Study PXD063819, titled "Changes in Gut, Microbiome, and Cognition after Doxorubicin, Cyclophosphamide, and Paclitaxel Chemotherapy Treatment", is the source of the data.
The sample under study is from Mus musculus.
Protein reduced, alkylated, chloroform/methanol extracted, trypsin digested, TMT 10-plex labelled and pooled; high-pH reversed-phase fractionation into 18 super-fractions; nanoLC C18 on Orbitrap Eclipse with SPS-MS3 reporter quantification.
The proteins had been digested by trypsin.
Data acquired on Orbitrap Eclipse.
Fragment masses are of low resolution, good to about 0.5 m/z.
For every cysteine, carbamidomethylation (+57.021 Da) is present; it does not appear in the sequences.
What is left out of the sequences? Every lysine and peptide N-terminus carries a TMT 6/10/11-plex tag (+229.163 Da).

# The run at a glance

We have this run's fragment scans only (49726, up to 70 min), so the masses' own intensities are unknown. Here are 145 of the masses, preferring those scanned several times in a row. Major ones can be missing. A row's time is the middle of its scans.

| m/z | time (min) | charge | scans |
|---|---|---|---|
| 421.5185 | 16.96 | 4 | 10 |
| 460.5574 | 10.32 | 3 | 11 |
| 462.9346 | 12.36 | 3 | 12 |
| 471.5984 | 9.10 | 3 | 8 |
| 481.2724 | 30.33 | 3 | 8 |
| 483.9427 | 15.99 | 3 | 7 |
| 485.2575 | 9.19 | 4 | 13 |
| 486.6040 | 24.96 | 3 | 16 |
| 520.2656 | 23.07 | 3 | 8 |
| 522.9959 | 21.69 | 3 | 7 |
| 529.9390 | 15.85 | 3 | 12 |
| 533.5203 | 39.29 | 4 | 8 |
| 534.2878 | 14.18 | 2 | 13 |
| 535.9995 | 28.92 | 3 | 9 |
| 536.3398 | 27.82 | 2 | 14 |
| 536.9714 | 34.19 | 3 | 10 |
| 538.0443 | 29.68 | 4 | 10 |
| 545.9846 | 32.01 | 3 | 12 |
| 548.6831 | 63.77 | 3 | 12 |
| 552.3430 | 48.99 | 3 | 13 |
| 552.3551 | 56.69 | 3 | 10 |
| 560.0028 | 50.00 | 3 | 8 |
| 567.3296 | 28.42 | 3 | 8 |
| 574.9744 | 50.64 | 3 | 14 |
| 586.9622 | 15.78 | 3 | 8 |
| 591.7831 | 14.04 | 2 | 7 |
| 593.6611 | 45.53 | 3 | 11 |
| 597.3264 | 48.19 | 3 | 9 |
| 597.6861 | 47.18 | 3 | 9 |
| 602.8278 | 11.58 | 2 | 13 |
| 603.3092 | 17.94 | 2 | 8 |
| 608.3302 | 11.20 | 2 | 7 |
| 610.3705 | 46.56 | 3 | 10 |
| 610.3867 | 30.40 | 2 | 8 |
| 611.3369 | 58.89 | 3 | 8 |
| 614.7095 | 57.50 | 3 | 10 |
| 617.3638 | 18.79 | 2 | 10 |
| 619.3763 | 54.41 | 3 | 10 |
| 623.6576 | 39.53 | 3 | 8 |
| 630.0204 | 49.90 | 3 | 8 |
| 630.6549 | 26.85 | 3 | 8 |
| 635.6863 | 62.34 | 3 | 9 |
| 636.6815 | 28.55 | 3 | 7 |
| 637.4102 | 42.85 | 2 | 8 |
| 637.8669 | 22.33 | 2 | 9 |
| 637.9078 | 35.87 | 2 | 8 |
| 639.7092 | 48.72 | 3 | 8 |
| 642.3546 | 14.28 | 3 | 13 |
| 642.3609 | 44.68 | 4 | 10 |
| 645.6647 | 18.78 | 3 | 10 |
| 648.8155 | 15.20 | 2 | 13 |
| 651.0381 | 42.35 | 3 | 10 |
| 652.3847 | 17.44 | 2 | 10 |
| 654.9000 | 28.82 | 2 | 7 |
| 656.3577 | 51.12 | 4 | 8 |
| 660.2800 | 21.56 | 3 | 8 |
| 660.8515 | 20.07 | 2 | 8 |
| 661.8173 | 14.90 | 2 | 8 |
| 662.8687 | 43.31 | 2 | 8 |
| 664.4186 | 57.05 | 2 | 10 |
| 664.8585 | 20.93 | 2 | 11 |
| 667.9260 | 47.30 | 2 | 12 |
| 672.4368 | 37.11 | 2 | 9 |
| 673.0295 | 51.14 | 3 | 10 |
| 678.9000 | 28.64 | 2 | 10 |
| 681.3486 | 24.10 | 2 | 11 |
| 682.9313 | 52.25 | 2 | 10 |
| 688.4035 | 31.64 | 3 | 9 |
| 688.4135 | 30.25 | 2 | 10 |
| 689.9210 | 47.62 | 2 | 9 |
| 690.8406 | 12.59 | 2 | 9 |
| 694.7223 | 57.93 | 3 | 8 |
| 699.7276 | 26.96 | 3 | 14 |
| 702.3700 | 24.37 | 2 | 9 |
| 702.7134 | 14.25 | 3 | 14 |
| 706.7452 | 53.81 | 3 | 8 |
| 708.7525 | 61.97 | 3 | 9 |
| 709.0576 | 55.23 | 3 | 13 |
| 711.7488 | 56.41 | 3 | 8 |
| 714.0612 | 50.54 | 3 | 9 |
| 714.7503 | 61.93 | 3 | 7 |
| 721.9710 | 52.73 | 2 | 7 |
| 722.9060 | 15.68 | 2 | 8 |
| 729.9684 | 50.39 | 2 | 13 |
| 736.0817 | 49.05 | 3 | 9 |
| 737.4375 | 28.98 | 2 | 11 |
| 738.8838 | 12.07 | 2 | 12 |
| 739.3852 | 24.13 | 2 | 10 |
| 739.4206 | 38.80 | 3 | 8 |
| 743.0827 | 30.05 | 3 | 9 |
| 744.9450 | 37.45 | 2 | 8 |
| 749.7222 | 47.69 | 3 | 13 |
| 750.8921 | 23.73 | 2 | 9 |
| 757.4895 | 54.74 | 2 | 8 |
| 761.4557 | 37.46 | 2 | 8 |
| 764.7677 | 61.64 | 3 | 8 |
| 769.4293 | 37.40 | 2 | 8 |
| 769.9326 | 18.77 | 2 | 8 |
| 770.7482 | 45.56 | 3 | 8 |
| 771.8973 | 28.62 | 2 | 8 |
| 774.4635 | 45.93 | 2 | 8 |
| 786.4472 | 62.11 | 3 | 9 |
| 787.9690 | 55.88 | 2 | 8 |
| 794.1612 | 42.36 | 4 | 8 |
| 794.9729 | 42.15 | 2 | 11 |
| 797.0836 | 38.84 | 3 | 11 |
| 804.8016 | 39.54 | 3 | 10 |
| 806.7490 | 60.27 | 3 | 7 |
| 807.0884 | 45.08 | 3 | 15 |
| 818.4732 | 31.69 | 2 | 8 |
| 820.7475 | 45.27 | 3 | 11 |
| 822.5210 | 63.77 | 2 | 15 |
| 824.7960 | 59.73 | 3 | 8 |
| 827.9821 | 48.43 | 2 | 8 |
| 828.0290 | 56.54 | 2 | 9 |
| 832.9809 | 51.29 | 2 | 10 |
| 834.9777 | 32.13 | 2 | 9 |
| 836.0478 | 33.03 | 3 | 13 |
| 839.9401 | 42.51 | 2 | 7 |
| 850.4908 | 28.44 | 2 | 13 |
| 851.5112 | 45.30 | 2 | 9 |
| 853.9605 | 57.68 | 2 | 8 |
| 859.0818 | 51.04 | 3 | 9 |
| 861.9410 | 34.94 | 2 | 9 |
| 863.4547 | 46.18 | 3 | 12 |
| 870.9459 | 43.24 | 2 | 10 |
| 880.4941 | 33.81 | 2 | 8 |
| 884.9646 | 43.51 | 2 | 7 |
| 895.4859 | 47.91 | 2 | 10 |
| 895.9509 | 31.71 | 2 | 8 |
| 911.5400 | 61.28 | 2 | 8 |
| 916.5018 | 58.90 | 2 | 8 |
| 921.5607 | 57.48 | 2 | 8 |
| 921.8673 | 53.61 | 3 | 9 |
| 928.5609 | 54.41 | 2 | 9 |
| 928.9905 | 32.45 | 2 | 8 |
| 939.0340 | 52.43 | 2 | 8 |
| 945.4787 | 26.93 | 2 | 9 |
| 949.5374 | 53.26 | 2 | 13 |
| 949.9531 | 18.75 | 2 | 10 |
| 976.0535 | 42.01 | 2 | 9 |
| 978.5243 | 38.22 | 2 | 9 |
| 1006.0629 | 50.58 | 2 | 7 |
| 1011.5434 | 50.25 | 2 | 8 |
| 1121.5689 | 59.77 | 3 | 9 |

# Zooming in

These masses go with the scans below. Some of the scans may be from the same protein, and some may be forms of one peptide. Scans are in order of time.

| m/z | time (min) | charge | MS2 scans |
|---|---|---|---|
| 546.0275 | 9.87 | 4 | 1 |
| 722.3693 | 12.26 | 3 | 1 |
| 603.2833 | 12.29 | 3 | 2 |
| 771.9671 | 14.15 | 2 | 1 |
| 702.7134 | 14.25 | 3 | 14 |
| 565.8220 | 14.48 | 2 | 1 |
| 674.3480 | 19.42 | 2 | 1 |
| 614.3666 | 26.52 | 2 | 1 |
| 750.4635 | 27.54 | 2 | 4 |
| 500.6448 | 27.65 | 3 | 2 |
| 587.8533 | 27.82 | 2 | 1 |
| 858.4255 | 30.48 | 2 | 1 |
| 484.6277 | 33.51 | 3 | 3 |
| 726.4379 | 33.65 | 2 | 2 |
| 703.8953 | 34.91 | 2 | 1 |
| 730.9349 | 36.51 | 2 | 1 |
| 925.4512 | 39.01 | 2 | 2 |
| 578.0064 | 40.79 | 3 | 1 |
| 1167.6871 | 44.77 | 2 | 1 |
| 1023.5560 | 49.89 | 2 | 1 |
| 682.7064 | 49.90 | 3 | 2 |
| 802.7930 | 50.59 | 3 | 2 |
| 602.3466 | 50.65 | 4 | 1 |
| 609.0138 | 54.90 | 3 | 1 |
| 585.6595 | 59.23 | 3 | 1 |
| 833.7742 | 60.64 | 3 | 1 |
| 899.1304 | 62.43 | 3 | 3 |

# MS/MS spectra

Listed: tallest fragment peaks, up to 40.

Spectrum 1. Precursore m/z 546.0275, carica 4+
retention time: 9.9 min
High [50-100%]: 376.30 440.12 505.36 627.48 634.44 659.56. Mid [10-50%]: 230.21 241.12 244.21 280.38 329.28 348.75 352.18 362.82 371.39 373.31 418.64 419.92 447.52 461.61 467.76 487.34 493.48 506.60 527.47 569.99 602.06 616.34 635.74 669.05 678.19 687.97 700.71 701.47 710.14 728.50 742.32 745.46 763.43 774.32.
Peak annotations: 376.30 y1 +K, 505.36 y2 +E, 634.44 y3 +E, 763.43 y4 +E, 362.82 b2^2 +KH, 419.92 b3^2 +N, 493.48 b4^2 +M[+15.9949], 602.06 b6^2 +CG, 659.56 b7^2 +D, 440.12 b7^3, 710.14 b8^2 +T, 774.32 b9^2 +E, 487.34 y2-18, 616.34 y3-18, 745.46 y4-18
Possible identities:
#1 KHNM[+15.9949]CGDTEEEK: high
Source protein: Glutathione S-transferase Mu 5 (Gstm5, P48774)

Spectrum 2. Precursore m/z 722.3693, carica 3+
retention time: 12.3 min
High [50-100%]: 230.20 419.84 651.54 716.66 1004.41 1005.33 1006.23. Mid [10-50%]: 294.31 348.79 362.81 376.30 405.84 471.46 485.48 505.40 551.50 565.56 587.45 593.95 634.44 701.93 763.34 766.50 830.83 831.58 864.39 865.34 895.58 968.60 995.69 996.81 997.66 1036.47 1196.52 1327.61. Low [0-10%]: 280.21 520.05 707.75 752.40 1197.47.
Against scan 1, the neutral mass is about 15.99 Da lighter. Recurring here: scan 1's b2^2, b3^2, y1, y2, y3 and y4. Shifted by that mass, divided by the ion's charge: that scan's b4^2 to 485.48, b6^2 to 593.95, b7^2 to 651.54, b8^2 to 701.93, b9^2 to 766.50.
Peak annotations: 376.30 y1 +K, 505.40 y2 +E, 634.44 y3 +E, 763.34 y4 +E, 864.39 y5 +T, 1036.47 y7 +GD, 1196.52 y8 +C, 1327.61 y9 +M, 587.45 b1 +K, 294.31 b1^2, 362.81 b2^2 +H, 419.84 b3^2 +N, 485.48 b4^2 +M, 565.56 b5^2 +C, 593.95 b6^2 +G, 651.54 b7^2 +D, 701.93 b8^2 +T, 766.50 b9^2 +E, 830.83 b10^2 +E, 895.58 b11^2 +E, 716.66 parent-18^3, 865.34 y5 13C, 1197.47 y8 13C
Possible identities:
#1 KHNMCGDTEEEK: high
Source protein: Glutathione S-transferase Mu 5 (Gstm5, P48774)

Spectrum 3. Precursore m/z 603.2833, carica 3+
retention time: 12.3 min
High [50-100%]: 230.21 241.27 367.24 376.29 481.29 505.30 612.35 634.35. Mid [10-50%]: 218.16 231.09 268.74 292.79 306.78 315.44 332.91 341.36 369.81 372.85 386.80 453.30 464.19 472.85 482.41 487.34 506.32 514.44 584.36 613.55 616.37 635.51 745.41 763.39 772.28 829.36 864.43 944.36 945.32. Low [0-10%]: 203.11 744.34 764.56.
Against scan 2, the neutral mass is about 357.26 Da lighter. Recurring here: scan 2's y1, y2, y3, y4 and y5. Shifted by that mass, divided by the ion's charge: that scan's b3^2 to 241.27 (b2^2 here), b4^2 to 306.78 (b3^2 here), b5^2 to 386.80 (b4^2 here), b7^2 to 472.85 (b6^2 here).
Peak annotations: 376.29 y1 +K, 505.30 y2 +E, 634.35 y3 +E, 763.39 y4 +E, 864.43 y5 +T, 367.24 b1 +H, 481.29 b2 +N, 241.27 b2^2, 612.35 b3 +M, 306.78 b3^2, 772.28 b4 +C, 386.80 b4^2, 829.36 b5 +G, 944.36 b6 +D, 472.85 b6^2, 487.34 y2-18, 616.37 y3-18, 745.41 y4-18, 514.44 b7-18^2, 453.30 a2, 584.36 a3, 744.34 a4, 482.41 b2 13C, 506.32 y2 13C, 613.55 b3 13C, 635.51 y3 13C, 764.56 y4 13C, 945.32 b6 13C
Possible identities:
#1 HNMCGDTEEEK: high
Source protein: Glutathione S-transferase Mu 5 (Gstm5, P48774)

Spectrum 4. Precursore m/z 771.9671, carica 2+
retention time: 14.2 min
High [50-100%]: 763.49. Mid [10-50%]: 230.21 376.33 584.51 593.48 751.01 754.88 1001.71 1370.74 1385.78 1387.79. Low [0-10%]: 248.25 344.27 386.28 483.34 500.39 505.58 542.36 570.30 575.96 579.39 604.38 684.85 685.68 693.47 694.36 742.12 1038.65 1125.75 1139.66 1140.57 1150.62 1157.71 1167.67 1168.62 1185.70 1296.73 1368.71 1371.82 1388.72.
Peak annotations: 376.33 y1 +K, 505.58 y2 +E, 604.38 y3 +V, 1001.71 y7, 1157.71 y8 +R, 579.39 y8^2, 386.28 b1 +R, 542.36 b2 +R, 1038.65 b7, 1167.67 b8 +E, 584.51 b8^2, 1140.57 y8-17, 1150.62 b8-17, 1168.62 b8 13C
Possible identities:
#1 RRPGGWVEK: high
Source protein: Sodium/potassium-transporting ATPase subunit alpha-1 (Atp1a1, Q8VDN2)

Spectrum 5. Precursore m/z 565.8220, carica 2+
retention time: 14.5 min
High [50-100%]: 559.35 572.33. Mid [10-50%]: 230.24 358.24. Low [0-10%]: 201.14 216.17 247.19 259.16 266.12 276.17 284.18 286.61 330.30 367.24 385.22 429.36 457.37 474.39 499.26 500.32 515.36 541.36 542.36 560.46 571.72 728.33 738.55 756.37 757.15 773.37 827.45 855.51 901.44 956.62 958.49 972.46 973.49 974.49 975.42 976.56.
Peak annotations: 276.17 y2 +TR, 559.35 y5 +PSV, 773.37 y7 +VD, 358.24 b1 +Q, 457.37 b2 +V, 572.33 b3 +D, 855.51 b6 +PSV, 956.62 b7 +T, 259.16 y2-17, 541.36 y5-18, 542.36 y5-17, 738.55 b5-18, 330.30 a1, 429.36 a2, 827.45 a6, 756.37 b5 or y7-17, 560.46 y5 13C
Possible identities:
#1 QVDPSVTR: high
Source protein: Protein MEMO1 (Memo1, Q91VH6)

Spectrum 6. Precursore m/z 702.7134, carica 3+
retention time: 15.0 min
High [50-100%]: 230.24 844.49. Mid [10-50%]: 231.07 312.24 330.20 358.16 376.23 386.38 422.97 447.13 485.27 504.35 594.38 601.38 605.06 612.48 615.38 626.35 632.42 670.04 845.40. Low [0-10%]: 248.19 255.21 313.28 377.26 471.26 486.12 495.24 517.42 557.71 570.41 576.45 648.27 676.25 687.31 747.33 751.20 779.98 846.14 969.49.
Peak annotations: 376.23 y1 +K, 846.14 y13^2, 844.49 b6, 471.26 y2-18, 377.26 y1 13C, 845.40 b6 13C
Possible identities:
#1 SVENGQSTEILDDLK: low
Source protein: Protein ELYS (Ahctf1, Q8CJF7), if the peptide is right

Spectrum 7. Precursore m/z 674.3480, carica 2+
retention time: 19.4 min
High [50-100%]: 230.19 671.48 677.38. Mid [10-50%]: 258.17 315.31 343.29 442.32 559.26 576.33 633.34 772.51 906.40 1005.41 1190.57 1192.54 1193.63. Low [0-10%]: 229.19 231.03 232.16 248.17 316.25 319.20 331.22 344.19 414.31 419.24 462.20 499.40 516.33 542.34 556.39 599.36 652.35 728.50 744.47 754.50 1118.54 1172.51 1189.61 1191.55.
Peak annotations: 232.16 y2 +GR, 319.20 y3 +S, 576.33 y5 +PC, 677.38 y6 +T, 906.40 y9 +GGD, 1005.41 y10 +V, 343.29 b1 +L, 442.32 b2 +V, 499.40 b3 +G, 556.39 b4 +G, 671.48 b5 +D, 772.51 b6 +T, 462.20 y4-17, 559.26 y5-17, 754.50 b6-18, 315.31 a1, 414.31 a2, 744.47 a6
Possible identities:
#1 LVGGDTPCSGR: high
Source protein: CD5 antigen-like (Cd5l, Q9QWK4)

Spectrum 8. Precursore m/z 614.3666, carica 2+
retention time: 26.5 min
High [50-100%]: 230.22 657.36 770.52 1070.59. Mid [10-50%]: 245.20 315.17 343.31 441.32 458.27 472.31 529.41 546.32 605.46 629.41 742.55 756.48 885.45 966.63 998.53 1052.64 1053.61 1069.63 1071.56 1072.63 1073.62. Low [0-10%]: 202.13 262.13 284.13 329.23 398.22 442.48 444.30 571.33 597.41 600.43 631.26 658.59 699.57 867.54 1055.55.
Peak annotations: 262.13 y2 +SR, 458.27 y4 +PV, 571.33 y5 +I, 699.57 y6 +Q, 756.48 y7 +G, 885.45 y8 +E, 343.31 b1 +L, 472.31 b2 +E, 529.41 b3 +G, 657.36 b4 +Q, 770.52 b5 +I, 966.63 b7 +PV, 245.20 y2-17, 441.32 y4-17, 315.17 a1, 444.30 a2, 629.41 a4, 742.55 a5, 605.46 parent-18^2, 442.48 y4-17 13C
Possible identities:
#1 LEGQIPVSR: high
Source protein: H2-M alpha (H2-DMa, Q31621)

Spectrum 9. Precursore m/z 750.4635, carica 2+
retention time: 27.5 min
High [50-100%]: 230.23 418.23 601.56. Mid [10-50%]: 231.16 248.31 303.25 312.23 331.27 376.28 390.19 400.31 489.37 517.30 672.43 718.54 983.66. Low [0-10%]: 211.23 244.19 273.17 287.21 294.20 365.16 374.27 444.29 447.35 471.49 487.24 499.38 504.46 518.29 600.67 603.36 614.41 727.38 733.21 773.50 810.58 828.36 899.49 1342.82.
Peak annotations: 376.28 y1 +K, 504.46 y2 +Q, 601.56 y3 +P, 672.43 y4 +A, 773.50 y5 +T, 983.66 y7 +PL, 331.27 b1 +T, 418.23 b2 +S, 517.30 b3 +V, 614.41 b4 +P, 727.38 b5 +L, 899.49 b7 +TA, 487.24 y2-17, 400.31 b2-18, 499.38 b3-18, 810.58 b6-18, 303.25 a1, 390.19 a2, 489.37 a3, 518.29 b3 13C
Possible identities:
#1 TSVPLTAPQK: high
Source protein: Ganglioside GM2 activator (Gm2a, Q60648)

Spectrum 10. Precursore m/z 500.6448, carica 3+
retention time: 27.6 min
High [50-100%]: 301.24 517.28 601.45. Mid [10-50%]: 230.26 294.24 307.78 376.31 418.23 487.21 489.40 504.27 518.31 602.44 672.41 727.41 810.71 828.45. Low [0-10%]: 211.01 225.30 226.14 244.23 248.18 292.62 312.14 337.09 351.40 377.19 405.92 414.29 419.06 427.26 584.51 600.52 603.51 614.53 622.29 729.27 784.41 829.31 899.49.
The same neutral mass as scan 9, at another charge and at about the same time. The peaks in common include scan 9's b2, b3, b5, b7, y1, y2, y3 and y4.
Peak annotations: 376.31 y1 +K, 504.27 y2 +Q, 601.45 y3 +P, 301.24 y3^2, 672.41 y4 +A, 418.23 b2 +TS, 517.28 b3 +V, 307.78 b4^2 +P, 727.41 b5 +L, 828.45 b6 +T, 899.49 b7 +A, 487.21 y2-17, 377.19 y1 13C, 419.06 b2 13C, 518.31 b3 13C, 602.44 y3 13C, 829.31 b6 13C
Possible identities:
#1 TSVPLTAPQK: high
Source protein: Ganglioside GM2 activator (Gm2a, Q60648)

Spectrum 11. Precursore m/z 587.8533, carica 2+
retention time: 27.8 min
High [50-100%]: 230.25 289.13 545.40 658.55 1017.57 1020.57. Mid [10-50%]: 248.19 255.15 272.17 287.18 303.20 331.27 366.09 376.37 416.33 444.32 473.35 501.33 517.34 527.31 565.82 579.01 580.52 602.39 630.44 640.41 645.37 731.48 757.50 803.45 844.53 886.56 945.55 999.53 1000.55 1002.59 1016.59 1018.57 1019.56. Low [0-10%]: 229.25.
Peak annotations: 289.13 y2 +NR, 517.34 y4 +VE, 630.44 y5 +L, 731.48 y6 +T, 844.53 y7 +L, 331.27 b1 +T, 444.32 b2 +L, 545.40 b3 +T, 658.55 b4 +L, 757.50 b5 +V, 886.56 b6 +E, 1000.55 b7 +N, 272.17 y2-17, 527.31 b3-18, 640.41 b4-18, 303.20 a1, 416.33 a2, 579.01 parent-18^2
Possible identities:
#1 TLTLVENR: high
Source protein: Immunoglobulin superfamily member 3 (Igsf3, Q6ZQA6)

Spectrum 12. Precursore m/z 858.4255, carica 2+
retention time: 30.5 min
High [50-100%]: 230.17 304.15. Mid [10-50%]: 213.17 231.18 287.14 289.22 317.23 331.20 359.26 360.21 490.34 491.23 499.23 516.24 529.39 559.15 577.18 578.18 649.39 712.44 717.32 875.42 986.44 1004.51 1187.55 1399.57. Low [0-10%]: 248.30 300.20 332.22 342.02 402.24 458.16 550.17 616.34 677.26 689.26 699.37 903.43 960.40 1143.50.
Peak annotations: 304.15 y2 +ER, 516.24 y4 +PD, 712.44 y6 +PV, 1187.55 y10, 1399.57 y12 +PD, 317.23 b1 +S, 529.39 b3 +PD, 616.34 b4 +S, 717.32 b5 +T, 903.43 b6 +W, 1004.51 b7 +T, 287.14 y2-17, 402.24 y3-17, 499.23 y4-17, 699.37 b5-18, 986.44 b7-18, 289.22 a1, 689.26 a5, 875.42 a6
Possible identities:
#1 SPDSTWTPVPDER: high
Source protein: Semaphorin-6A (Sema6a, O35464)

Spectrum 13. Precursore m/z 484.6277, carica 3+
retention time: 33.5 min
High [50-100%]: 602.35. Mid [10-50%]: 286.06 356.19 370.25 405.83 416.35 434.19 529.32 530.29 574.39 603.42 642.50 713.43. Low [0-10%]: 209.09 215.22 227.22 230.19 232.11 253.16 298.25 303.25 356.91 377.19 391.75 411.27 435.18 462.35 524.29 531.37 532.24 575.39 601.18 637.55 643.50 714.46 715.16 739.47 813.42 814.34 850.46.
Peak annotations: 232.11 y2 +GR, 303.25 y3 +A, 416.35 y4 +I, 529.32 y5 +I, 642.50 y6 +L, 713.43 y7 +A, 850.46 y8 +H, 377.19 b1 +F, 434.19 b2 +G, 602.35 b4 +PA, 739.47 b5 +H, 370.25 b5^2, 405.83 b6^2 +A, 462.35 b7^2 +L, 286.06 y3-17, 574.39 a4, 435.18 b2 13C, 530.29 y5 13C, 603.42 b4 13C, 643.50 y6 13C, 714.46 y7 13C
Possible identities:
#1 FGPAHALIIAGR: high
Source protein: Solute carrier family 2, facilitated glucose transporter member 2 (Slc2a2, P14246)

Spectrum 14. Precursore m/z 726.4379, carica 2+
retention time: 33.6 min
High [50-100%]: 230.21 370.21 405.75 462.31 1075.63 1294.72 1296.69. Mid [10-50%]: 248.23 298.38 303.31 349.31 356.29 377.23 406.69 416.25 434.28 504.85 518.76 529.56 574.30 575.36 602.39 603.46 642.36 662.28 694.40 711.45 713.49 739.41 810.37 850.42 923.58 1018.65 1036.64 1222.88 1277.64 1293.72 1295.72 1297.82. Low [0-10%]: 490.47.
The same neutral mass as scan 13, at another charge and at about the same time. Shared peaks include scan 13's b4, b5, b6^2, b7^2, y3, y6, y7 and y8.
Peak annotations: 303.31 y3 +AGR, 642.36 y6 +LII, 713.49 y7 +A, 850.42 y8 +H, 1018.65 y10 +PA, 1075.63 y11 +G, 377.23 b1 +F, 434.28 b2 +G, 602.39 b4 +PA, 739.41 b5 +H, 810.37 b6 +A, 405.75 b6^2, 923.58 b7 +L, 462.31 b7^2, 1036.64 b8 +I, 518.76 b8^2, 1277.64 b11 +IAG, 349.31 a1, 574.30 a4, 711.45 a5, 416.25 y4 or b2-18, 603.46 b4 13C
Possible identities:
#1 FGPAHALIIAGR: high
Source protein: Solute carrier family 2, facilitated glucose transporter member 2 (Slc2a2, P14246)

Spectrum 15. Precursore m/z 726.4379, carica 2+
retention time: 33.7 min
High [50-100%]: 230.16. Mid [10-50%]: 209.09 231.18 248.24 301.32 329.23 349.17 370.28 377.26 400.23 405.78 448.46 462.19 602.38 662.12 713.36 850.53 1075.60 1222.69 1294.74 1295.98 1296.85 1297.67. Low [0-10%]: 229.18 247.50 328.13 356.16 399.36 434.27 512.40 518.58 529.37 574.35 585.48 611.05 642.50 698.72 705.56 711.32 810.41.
The same precursor as scan 14 and at about the same time. Recurring here: that scan's b2, b4, b6, b6^2, y6, y7, y8 and y11.
Peak annotations: 529.37 y5, 642.50 y6 +L, 713.36 y7 +A, 850.53 y8 +H, 1075.60 y11 +GPA, 377.26 b1 +F, 434.27 b2 +G, 602.38 b4 +PA, 810.41 b6 +HA, 405.78 b6^2, 611.05 b10^2, 512.40 y5-17, 349.17 a1, 574.35 a4, 711.32 a5
Possible identities:
#1 FGPAHALIIAGR: high
Source protein: Solute carrier family 2, facilitated glucose transporter member 2 (Slc2a2, P14246)

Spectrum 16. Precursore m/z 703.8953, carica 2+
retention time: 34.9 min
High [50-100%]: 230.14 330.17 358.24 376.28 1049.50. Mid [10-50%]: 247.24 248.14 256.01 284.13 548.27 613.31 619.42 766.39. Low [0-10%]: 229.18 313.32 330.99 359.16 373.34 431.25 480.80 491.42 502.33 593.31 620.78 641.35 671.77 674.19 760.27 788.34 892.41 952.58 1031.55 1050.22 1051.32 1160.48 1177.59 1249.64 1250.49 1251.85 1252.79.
Peak annotations: 376.28 y1 +K, 491.42 y2 +D, 548.27 y3 +G, 619.42 y4 +A, 766.39 y5 +F, 952.58 y6 +W, 1049.50 y7 +P, 358.24 b1 +Q, 641.35 b3 +PW, 788.34 b4 +F, 1031.55 b7 +AGD, 330.17 a1, 613.31 a3, 359.16 b1 13C
Possible identities:
#1 QPWFAGDK: high
Source protein: Glutathione S-transferase Mu 6 (Gstm6, O35660)

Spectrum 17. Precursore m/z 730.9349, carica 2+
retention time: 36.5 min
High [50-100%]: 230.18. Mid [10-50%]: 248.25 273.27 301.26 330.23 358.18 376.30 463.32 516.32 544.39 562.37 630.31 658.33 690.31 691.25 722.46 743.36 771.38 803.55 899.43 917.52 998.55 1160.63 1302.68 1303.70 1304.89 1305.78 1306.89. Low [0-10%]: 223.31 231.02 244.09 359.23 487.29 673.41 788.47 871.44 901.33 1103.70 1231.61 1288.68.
Peak annotations: 376.30 y1 +K, 463.32 y2 +S, 562.37 y3 +V, 690.31 y4 +Q, 803.55 y5 +L, 917.52 y6 +N, 1103.70 y7 +W, 1160.63 y8 +G, 301.26 b1 +A, 358.18 b2 +G, 658.33 b4 +WN, 771.38 b5 +L, 899.43 b6 +Q, 998.55 b7 +V, 673.41 y4-17, 273.27 a1, 330.23 a2, 516.32 a3, 630.31 a4, 871.44 a6, 544.39 b3 or y3-18
Possible identities:
#1 AGWNLQVSK: high
Source protein: CD5 antigen-like (Cd5l, Q9QWK4)

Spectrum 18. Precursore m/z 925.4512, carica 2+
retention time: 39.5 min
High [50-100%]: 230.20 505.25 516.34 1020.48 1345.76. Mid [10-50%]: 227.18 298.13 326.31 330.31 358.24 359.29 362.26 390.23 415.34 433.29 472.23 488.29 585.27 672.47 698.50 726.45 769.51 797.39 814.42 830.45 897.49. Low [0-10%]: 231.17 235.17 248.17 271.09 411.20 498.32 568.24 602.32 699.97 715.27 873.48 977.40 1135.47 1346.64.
Peak annotations: 359.29 y3 +ALR, 488.29 y4 +E, 585.27 y5 +P, 672.47 y6 +S, 873.48 y8 +SN, 1020.48 y9 +F, 1135.47 y10 +D, 1345.76 y12 +PI, 390.23 b1 +C, 505.25 b2 +D, 602.32 b3 +P, 715.27 b4 +I, 830.45 b5 +D, 977.40 b6 +F, 271.09 y2-17, 769.51 y7-17, 362.26 a1, 1346.64 y12 13C
Possible identities:
#1 CDPIDFSNSPEALR: high
Source protein: Very long chain fatty acid elongase 1 (Elovl1, Q9JLJ5)

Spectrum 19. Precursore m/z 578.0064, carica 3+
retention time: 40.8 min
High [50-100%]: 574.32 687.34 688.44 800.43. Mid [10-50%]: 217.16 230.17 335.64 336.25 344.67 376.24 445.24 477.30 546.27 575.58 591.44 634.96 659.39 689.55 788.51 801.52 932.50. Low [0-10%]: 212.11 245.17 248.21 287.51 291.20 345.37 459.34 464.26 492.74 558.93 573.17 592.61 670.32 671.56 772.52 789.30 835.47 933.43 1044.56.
Peak annotations: 376.24 y1 +K, 477.30 y2 +T, 591.44 y3 +N, 688.44 y4 +P, 344.67 y4^2, 835.47 y5 +F, 932.50 y6 +P, 445.24 b2 +SQ, 574.32 b3 +E, 687.34 b4 +I, 800.43 b5 +I, 1044.56 b7 +PF, 459.34 y2-18, 546.27 a3, 659.39 a4, 592.61 y3 13C, 689.55 y4 13C, 801.52 b5 13C, 933.43 y6 13C
Possible identities:
#1 SQEIIPFPNTK: high
Source protein: Tyrosyl-DNA phosphodiesterase 2 (Tdp2, Q9JJX7)

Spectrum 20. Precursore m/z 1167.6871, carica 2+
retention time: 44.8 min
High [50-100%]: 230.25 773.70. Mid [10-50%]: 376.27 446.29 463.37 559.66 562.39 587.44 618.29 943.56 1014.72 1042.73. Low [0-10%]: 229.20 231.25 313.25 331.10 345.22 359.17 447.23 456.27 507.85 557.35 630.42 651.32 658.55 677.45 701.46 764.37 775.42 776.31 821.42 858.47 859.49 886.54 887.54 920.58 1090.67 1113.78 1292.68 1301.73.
Peak annotations: 376.27 y1 +K, 463.37 y2 +S, 562.39 y3 +V, 677.45 y4 +D, 764.37 y5 +S, 821.42 y6 +G, 920.58 y7 +V, 1090.67 y9 +GI, 1292.68 y11 +AM, 587.44 b1 +K, 658.55 b2 +A, 773.70 b3 +D, 886.54 b4 +I, 943.56 b5 +G, 1042.73 b6 +V, 1113.78 b7 +A, 1301.73 b9 +MG, 359.17 y1-17, 446.29 y2-17, 630.42 a2, 858.47 a4, 1014.72 a6, 887.54 b4 13C
Possible identities:
#1 KADIGVAMGIVGSDVSK: high
Source protein: Sodium/potassium-transporting ATPase subunit alpha-1 (Atp1a1, Q8VDN2)

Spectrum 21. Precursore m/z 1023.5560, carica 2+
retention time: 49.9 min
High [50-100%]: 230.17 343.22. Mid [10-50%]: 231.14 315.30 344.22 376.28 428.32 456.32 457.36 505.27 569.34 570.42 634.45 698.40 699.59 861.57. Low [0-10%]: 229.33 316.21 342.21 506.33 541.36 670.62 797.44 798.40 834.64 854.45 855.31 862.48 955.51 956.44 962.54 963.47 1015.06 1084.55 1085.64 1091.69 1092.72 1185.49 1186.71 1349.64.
Peak annotations: 376.28 y1 +K, 505.27 y2 +E, 634.45 y3 +E, 797.44 y4 +Y, 854.45 y5 +G, 955.51 y6 +T, 1084.55 y7 +E, 1185.49 y8 +T, 343.22 b1 +L, 456.32 b2 +L, 569.34 b3 +L, 698.40 b4 +E, 861.57 b5 +Y, 962.54 b6 +T, 1091.69 b7 +E, 315.30 a1, 428.32 a2, 541.36 a3, 457.36 b2 13C, 506.33 y2 13C, 570.42 b3 13C
Possible identities:
#1 LLLEYTETGYEEK: high
Source protein: Glutathione S-transferase Mu 6 (Gstm6, O35660)

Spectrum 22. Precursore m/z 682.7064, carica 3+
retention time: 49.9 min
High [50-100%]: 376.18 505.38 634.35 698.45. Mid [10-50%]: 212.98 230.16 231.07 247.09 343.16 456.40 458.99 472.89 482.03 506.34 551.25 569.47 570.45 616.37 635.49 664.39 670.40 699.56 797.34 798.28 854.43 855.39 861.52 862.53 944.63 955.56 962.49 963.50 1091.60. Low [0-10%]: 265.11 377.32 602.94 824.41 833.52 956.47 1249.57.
Same neutral mass as scan 21, in a different charge state and at about the same time. The peaks in common include that scan's b6, b7, y1, y2, y3, y4, y5 and y6.
Peak annotations: 376.18 y1 +K, 505.38 y2 +E, 634.35 y3 +E, 797.34 y4 +Y, 854.43 y5 +G, 955.56 y6 +T, 343.16 b1 +L, 456.40 b2 +L, 569.47 b3 +L, 698.45 b4 +E, 861.52 b5 +Y, 962.49 b6 +T, 482.03 b6^2, 1091.60 b7 +E, 1249.57 b9 +TG, 944.63 b6-18, 472.89 b6-18^2, 670.40 a4, 833.52 a5, 616.37 y3-18 or b9-18^2, 377.32 y1 13C, 506.34 y2 13C, 570.45 b3 13C, 635.49 y3 13C, 699.56 b4 13C, 855.39 y5 13C, 862.53 b5 13C, 956.47 y6 13C, 963.50 b6 13C
Possible identities:
#1 LLLEYTETGYEEK: high
Source protein: Glutathione S-transferase Mu 6 (Gstm6, O35660)

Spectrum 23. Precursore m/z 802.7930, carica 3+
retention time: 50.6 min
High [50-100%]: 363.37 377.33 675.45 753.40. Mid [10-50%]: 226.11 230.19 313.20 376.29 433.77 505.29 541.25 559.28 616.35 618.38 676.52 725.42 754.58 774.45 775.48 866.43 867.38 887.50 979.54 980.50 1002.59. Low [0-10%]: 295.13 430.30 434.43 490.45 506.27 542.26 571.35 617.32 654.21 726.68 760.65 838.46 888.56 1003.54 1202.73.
Peak annotations: 376.29 y1 +K, 505.29 y2 +E, 618.38 y3 +L, 675.45 y4 +G, 774.45 y5 +V, 887.50 y6 +L, 1002.59 y7 +D, 1202.73 y9 +SL, 430.30 b2 +AE, 559.28 b3 +E, 616.35 b4 +G, 753.40 b5 +H, 377.33 b5^2, 433.77 b6^2 +L, 979.54 b7 +I, 490.45 b7^2, 760.65 b12^2, 541.25 b3-18, 725.42 a5, 838.46 a6, 866.43 b6 or b14^2, 506.27 y2 13C, 542.26 b3-18 13C, 617.32 b4 13C, 676.52 y4 13C, 754.58 b5 13C, 775.48 y5 13C, 888.56 y6 13C, 980.50 b7 13C, 1003.54 y7 13C
Possible identities:
#1 AEEGHLIPQSLDLVGLEK: high
Source protein: Tyrosyl-DNA phosphodiesterase 2 (Tdp2, Q9JJX7)

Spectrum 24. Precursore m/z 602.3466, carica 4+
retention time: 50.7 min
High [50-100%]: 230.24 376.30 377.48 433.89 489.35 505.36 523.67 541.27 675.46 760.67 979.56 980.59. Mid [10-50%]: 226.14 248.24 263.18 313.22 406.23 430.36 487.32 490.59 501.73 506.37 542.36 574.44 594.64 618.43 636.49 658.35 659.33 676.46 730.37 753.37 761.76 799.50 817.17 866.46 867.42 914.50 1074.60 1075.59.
The same neutral mass as scan 23, at another charge and at about the same time. The peaks in common include scan 23's b5, b6^2, b7, b12^2, y1, y2, y3 and y4.
Peak annotations: 376.30 y1 +K, 505.36 y2 +E, 618.43 y3 +L, 675.46 y4 +G, 501.73 y7^2 +DLV, 430.36 b2 +AE, 753.37 b5 +EGH, 433.89 b6^2 +L, 979.56 b7 +I, 760.67 b12^2, 817.17 b13^2 +L, 487.32 y2-18, 658.35 y4-17, 541.27 b3-18, 866.46 b6 or b14^2, 506.37 y2 13C, 542.36 b3-18 13C, 676.46 y4 13C, 980.59 b7 13C
Possible identities:
#1 AEEGHLIPQSLDLVGLEK: high
Source protein: Tyrosyl-DNA phosphodiesterase 2 (Tdp2, Q9JJX7)

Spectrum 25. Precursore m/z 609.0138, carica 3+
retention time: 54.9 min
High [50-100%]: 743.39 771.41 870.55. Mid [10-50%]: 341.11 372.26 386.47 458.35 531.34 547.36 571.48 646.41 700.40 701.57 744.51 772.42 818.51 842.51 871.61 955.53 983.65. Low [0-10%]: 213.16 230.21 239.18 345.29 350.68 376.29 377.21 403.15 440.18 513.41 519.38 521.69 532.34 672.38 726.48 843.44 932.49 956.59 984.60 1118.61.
Peak annotations: 403.15 y3 +VER, 531.34 y4 +Q, 646.41 y5 +D, 743.39 y6 +P, 372.26 y6^2, 842.51 y7 +V, 955.53 y8 +L, 345.29 b1 +D, 458.35 b2 +L, 571.48 b3 +I, 700.40 b4 +E, 771.41 b5 +A, 386.47 b5^2, 870.55 b6 +V, 983.65 b7 +L, 513.41 y4-18, 726.48 y6-17, 672.38 a4, 532.34 y4 13C, 701.57 b4 13C, 744.51 y6 13C, 772.42 b5 13C, 843.44 y7 13C, 871.61 b6 13C, 956.59 y8 13C, 984.60 b7 13C
Possible identities:
#1 DLIEAVLVPDQVER: high
Source protein: NLR family CARD domain-containing protein 4 (Nlrc4, Q3UP24)

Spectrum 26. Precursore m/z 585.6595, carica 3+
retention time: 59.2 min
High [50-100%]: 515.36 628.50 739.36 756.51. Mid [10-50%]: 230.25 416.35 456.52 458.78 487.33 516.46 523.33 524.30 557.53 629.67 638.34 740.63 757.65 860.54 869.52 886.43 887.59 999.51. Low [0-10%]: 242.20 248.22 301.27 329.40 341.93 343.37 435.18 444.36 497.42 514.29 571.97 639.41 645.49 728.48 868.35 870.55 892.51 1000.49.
Peak annotations: 523.33 y4, 638.34 y5 +D, 739.36 y6 +T, 886.43 y7 +F, 999.51 y8 +L, 329.40 b1 +V, 416.35 b2 +S, 515.36 b3 +V, 628.50 b4 +I, 756.51 b5 +Q, 869.52 b6 +L, 868.35 y7-18, 497.42 b3-18, 301.27 a1, 487.33 a3, 728.48 a5, 516.46 b3 13C, 524.30 y4 13C, 629.67 b4 13C, 639.41 y5 13C, 757.65 b5 13C, 870.55 b6 13C, 887.59 y7 13C, 1000.49 y8 13C
Possible identities:
#1 VSVIQLFTDANYR: high
Source protein: Solute carrier family 2, facilitated glucose transporter member 2 (Slc2a2, P14246)

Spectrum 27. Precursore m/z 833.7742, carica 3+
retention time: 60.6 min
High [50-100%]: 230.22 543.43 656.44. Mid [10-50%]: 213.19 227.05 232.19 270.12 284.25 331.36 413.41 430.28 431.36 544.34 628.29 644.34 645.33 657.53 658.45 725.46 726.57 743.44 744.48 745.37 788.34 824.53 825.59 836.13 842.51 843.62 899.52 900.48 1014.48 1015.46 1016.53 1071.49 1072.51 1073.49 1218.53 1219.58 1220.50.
Peak annotations: 232.19 y2 +GR, 644.34 y5 +PWE, 788.34 y7 +GS, 1014.48 y9 +PE, 1071.49 y10 +G, 1218.53 y11 +F, 331.36 b1 +T, 430.28 b2 +V, 543.43 b3 +L, 656.44 b4 +L, 842.51 b6 +SV, 899.52 b7 +G, 725.46 b5-18, 824.53 b6-18, 743.44 b5 or b13^2, 544.34 b3 13C, 900.48 b7 13C
Possible identities:
#1 TVLLSVGPDAVFGPEGSPWEGR: high
Source protein: Immunoglobulin superfamily member 3 (Igsf3, Q6ZQA6)

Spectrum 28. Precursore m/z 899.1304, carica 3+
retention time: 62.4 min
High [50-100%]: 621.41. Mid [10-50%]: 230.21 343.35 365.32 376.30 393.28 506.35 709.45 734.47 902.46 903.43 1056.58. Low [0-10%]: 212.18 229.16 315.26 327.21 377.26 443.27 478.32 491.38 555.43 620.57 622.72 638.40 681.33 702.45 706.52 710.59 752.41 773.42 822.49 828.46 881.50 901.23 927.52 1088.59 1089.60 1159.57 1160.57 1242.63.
Peak annotations: 376.30 y1 +K, 491.38 y2 +D, 638.40 y3 +F, 709.45 y4 +A, 822.49 y5 +I, 343.35 b1 +L, 555.43 b3 +PD, 702.45 b4 +F, 773.42 b5 +A, 1088.59 b7 +EW, 1159.57 b8 +A, 621.41 y3-17, 315.26 a1, 377.26 y1 13C, 710.59 y4 13C, 1089.60 b7 13C
Possible identities:
#1 LPDFAEWAQGQGDASAIAFDK: high
Source protein: H2-M alpha (H2-DMa, Q31621)

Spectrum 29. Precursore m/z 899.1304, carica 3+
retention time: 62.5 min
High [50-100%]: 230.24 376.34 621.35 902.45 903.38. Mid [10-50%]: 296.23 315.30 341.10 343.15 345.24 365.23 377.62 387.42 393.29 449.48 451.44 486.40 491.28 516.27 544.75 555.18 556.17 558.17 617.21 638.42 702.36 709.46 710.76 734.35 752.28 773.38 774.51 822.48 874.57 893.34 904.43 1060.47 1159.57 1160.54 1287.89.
Same precursor as scan 28 and at about the same time. Shared peaks include scan 28's b4, b5, b8, y1, y2, y3, y4 and y5.
Peak annotations: 376.34 y1 +K, 491.28 y2 +D, 638.42 y3 +F, 709.46 y4 +A, 822.48 y5 +I, 343.15 b1 +L, 555.18 b3 +PD, 702.36 b4 +F, 773.38 b5 +A, 387.42 b5^2, 902.45 b6 +E, 1159.57 b8 +WA, 1160.54 b20^2, 621.35 y3-17, 315.30 a1, 1060.47 a7, 903.38 b6 13C
Possible identities:
#1 LPDFAEWAQGQGDASAIAFDK: high
Source protein: H2-M alpha (H2-DMa, Q31621)

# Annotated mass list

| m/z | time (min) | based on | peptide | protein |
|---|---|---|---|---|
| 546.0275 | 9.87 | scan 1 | KHNM[+15.9949]CGDTEEEK | Gstm5 |
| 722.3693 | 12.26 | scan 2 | KHNMCGDTEEEK | Gstm5 |
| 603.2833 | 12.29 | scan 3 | HNMCGDTEEEK | Gstm5 |
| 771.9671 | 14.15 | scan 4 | RRPGGWVEK | Atp1a1 |
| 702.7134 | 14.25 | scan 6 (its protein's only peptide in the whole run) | SVENGQSTEILDDLK (uncertain) | Ahctf1, if the peptide is right (rests on one peptide) |
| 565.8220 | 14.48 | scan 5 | QVDPSVTR | Memo1 |
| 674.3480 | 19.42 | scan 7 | LVGGDTPCSGR | Cd5l |
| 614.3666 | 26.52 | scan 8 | LEGQIPVSR | H2-DMa |
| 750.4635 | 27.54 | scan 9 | TSVPLTAPQK | Gm2a |
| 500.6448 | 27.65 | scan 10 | TSVPLTAPQK | Gm2a |
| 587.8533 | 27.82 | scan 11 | TLTLVENR | Igsf3 |
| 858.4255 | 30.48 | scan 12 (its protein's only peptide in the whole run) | SPDSTWTPVPDER | Sema6a (rests on one peptide) |
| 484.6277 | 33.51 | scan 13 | FGPAHALIIAGR | Slc2a2 |
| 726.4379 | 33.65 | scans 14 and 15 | FGPAHALIIAGR | Slc2a2 |
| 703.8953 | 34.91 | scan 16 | QPWFAGDK | Gstm6 |
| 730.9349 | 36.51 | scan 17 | AGWNLQVSK | Cd5l |
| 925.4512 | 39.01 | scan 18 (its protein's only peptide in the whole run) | CDPIDFSNSPEALR | Elovl1 (rests on one peptide) |
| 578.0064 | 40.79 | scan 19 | SQEIIPFPNTK | Tdp2 |
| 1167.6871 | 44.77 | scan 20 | KADIGVAMGIVGSDVSK | Atp1a1 |
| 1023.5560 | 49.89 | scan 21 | LLLEYTETGYEEK | Gstm6 |
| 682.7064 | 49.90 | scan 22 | LLLEYTETGYEEK | Gstm6 |
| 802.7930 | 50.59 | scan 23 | AEEGHLIPQSLDLVGLEK | Tdp2 |
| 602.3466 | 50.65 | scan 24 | AEEGHLIPQSLDLVGLEK | Tdp2 |
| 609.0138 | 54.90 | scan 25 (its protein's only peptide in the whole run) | DLIEAVLVPDQVER | Nlrc4 (rests on one peptide) |
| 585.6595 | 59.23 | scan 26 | VSVIQLFTDANYR | Slc2a2 |
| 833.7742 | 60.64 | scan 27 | TVLLSVGPDAVFGPEGSPWEGR | Igsf3 |
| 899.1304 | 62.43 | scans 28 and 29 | LPDFAEWAQGQGDASAIAFDK | H2-DMa |

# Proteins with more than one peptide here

- Scans 1, 2 and 3: 2 peptides of Glutathione S-transferase Mu 5 (Gstm5, P48774). These scans cover residues 86-97 of its 224 residues.
- Scans 4 and 20: 2 peptides of Sodium/potassium-transporting ATPase subunit alpha-1 (Atp1a1, Q8VDN2). These scans cover residues 727-743 and 1011-1019 of its 1023 residues.
- Scans 7 and 17: 2 peptides of CD5 antigen-like (Cd5l, Q9QWK4). These scans cover residues 168-176 and 248-258 of its 352 residues.
- Scans 8, 28 and 29: 2 peptides of H2-M alpha (H2-DMa, Q31621). These scans cover residues 82-102 and 116-124 of its 261 residues.
- Scans 11 and 27: 2 peptides of Immunoglobulin superfamily member 3 (Igsf3, Q6ZQA6). These scans cover residues 688-695 and 1031-1052 of its 1194 residues.
- Scans 13, 14, 15 and 26: 2 peptides of Solute carrier family 2, facilitated glucose transporter member 2 (Slc2a2, P14246). These scans cover residues 146-157 and 288-300 of its 523 residues.
- Scans 16, 21 and 22: 2 peptides of Glutathione S-transferase Mu 6 (Gstm6, O35660). These scans cover residues 19-31 and 145-152 of its 218 residues.
- Scans 19, 23 and 24: 2 peptides of Tyrosyl-DNA phosphodiesterase 2 (Tdp2, Q9JJX7). These scans cover residues 203-213 and 332-349 of its 370 residues.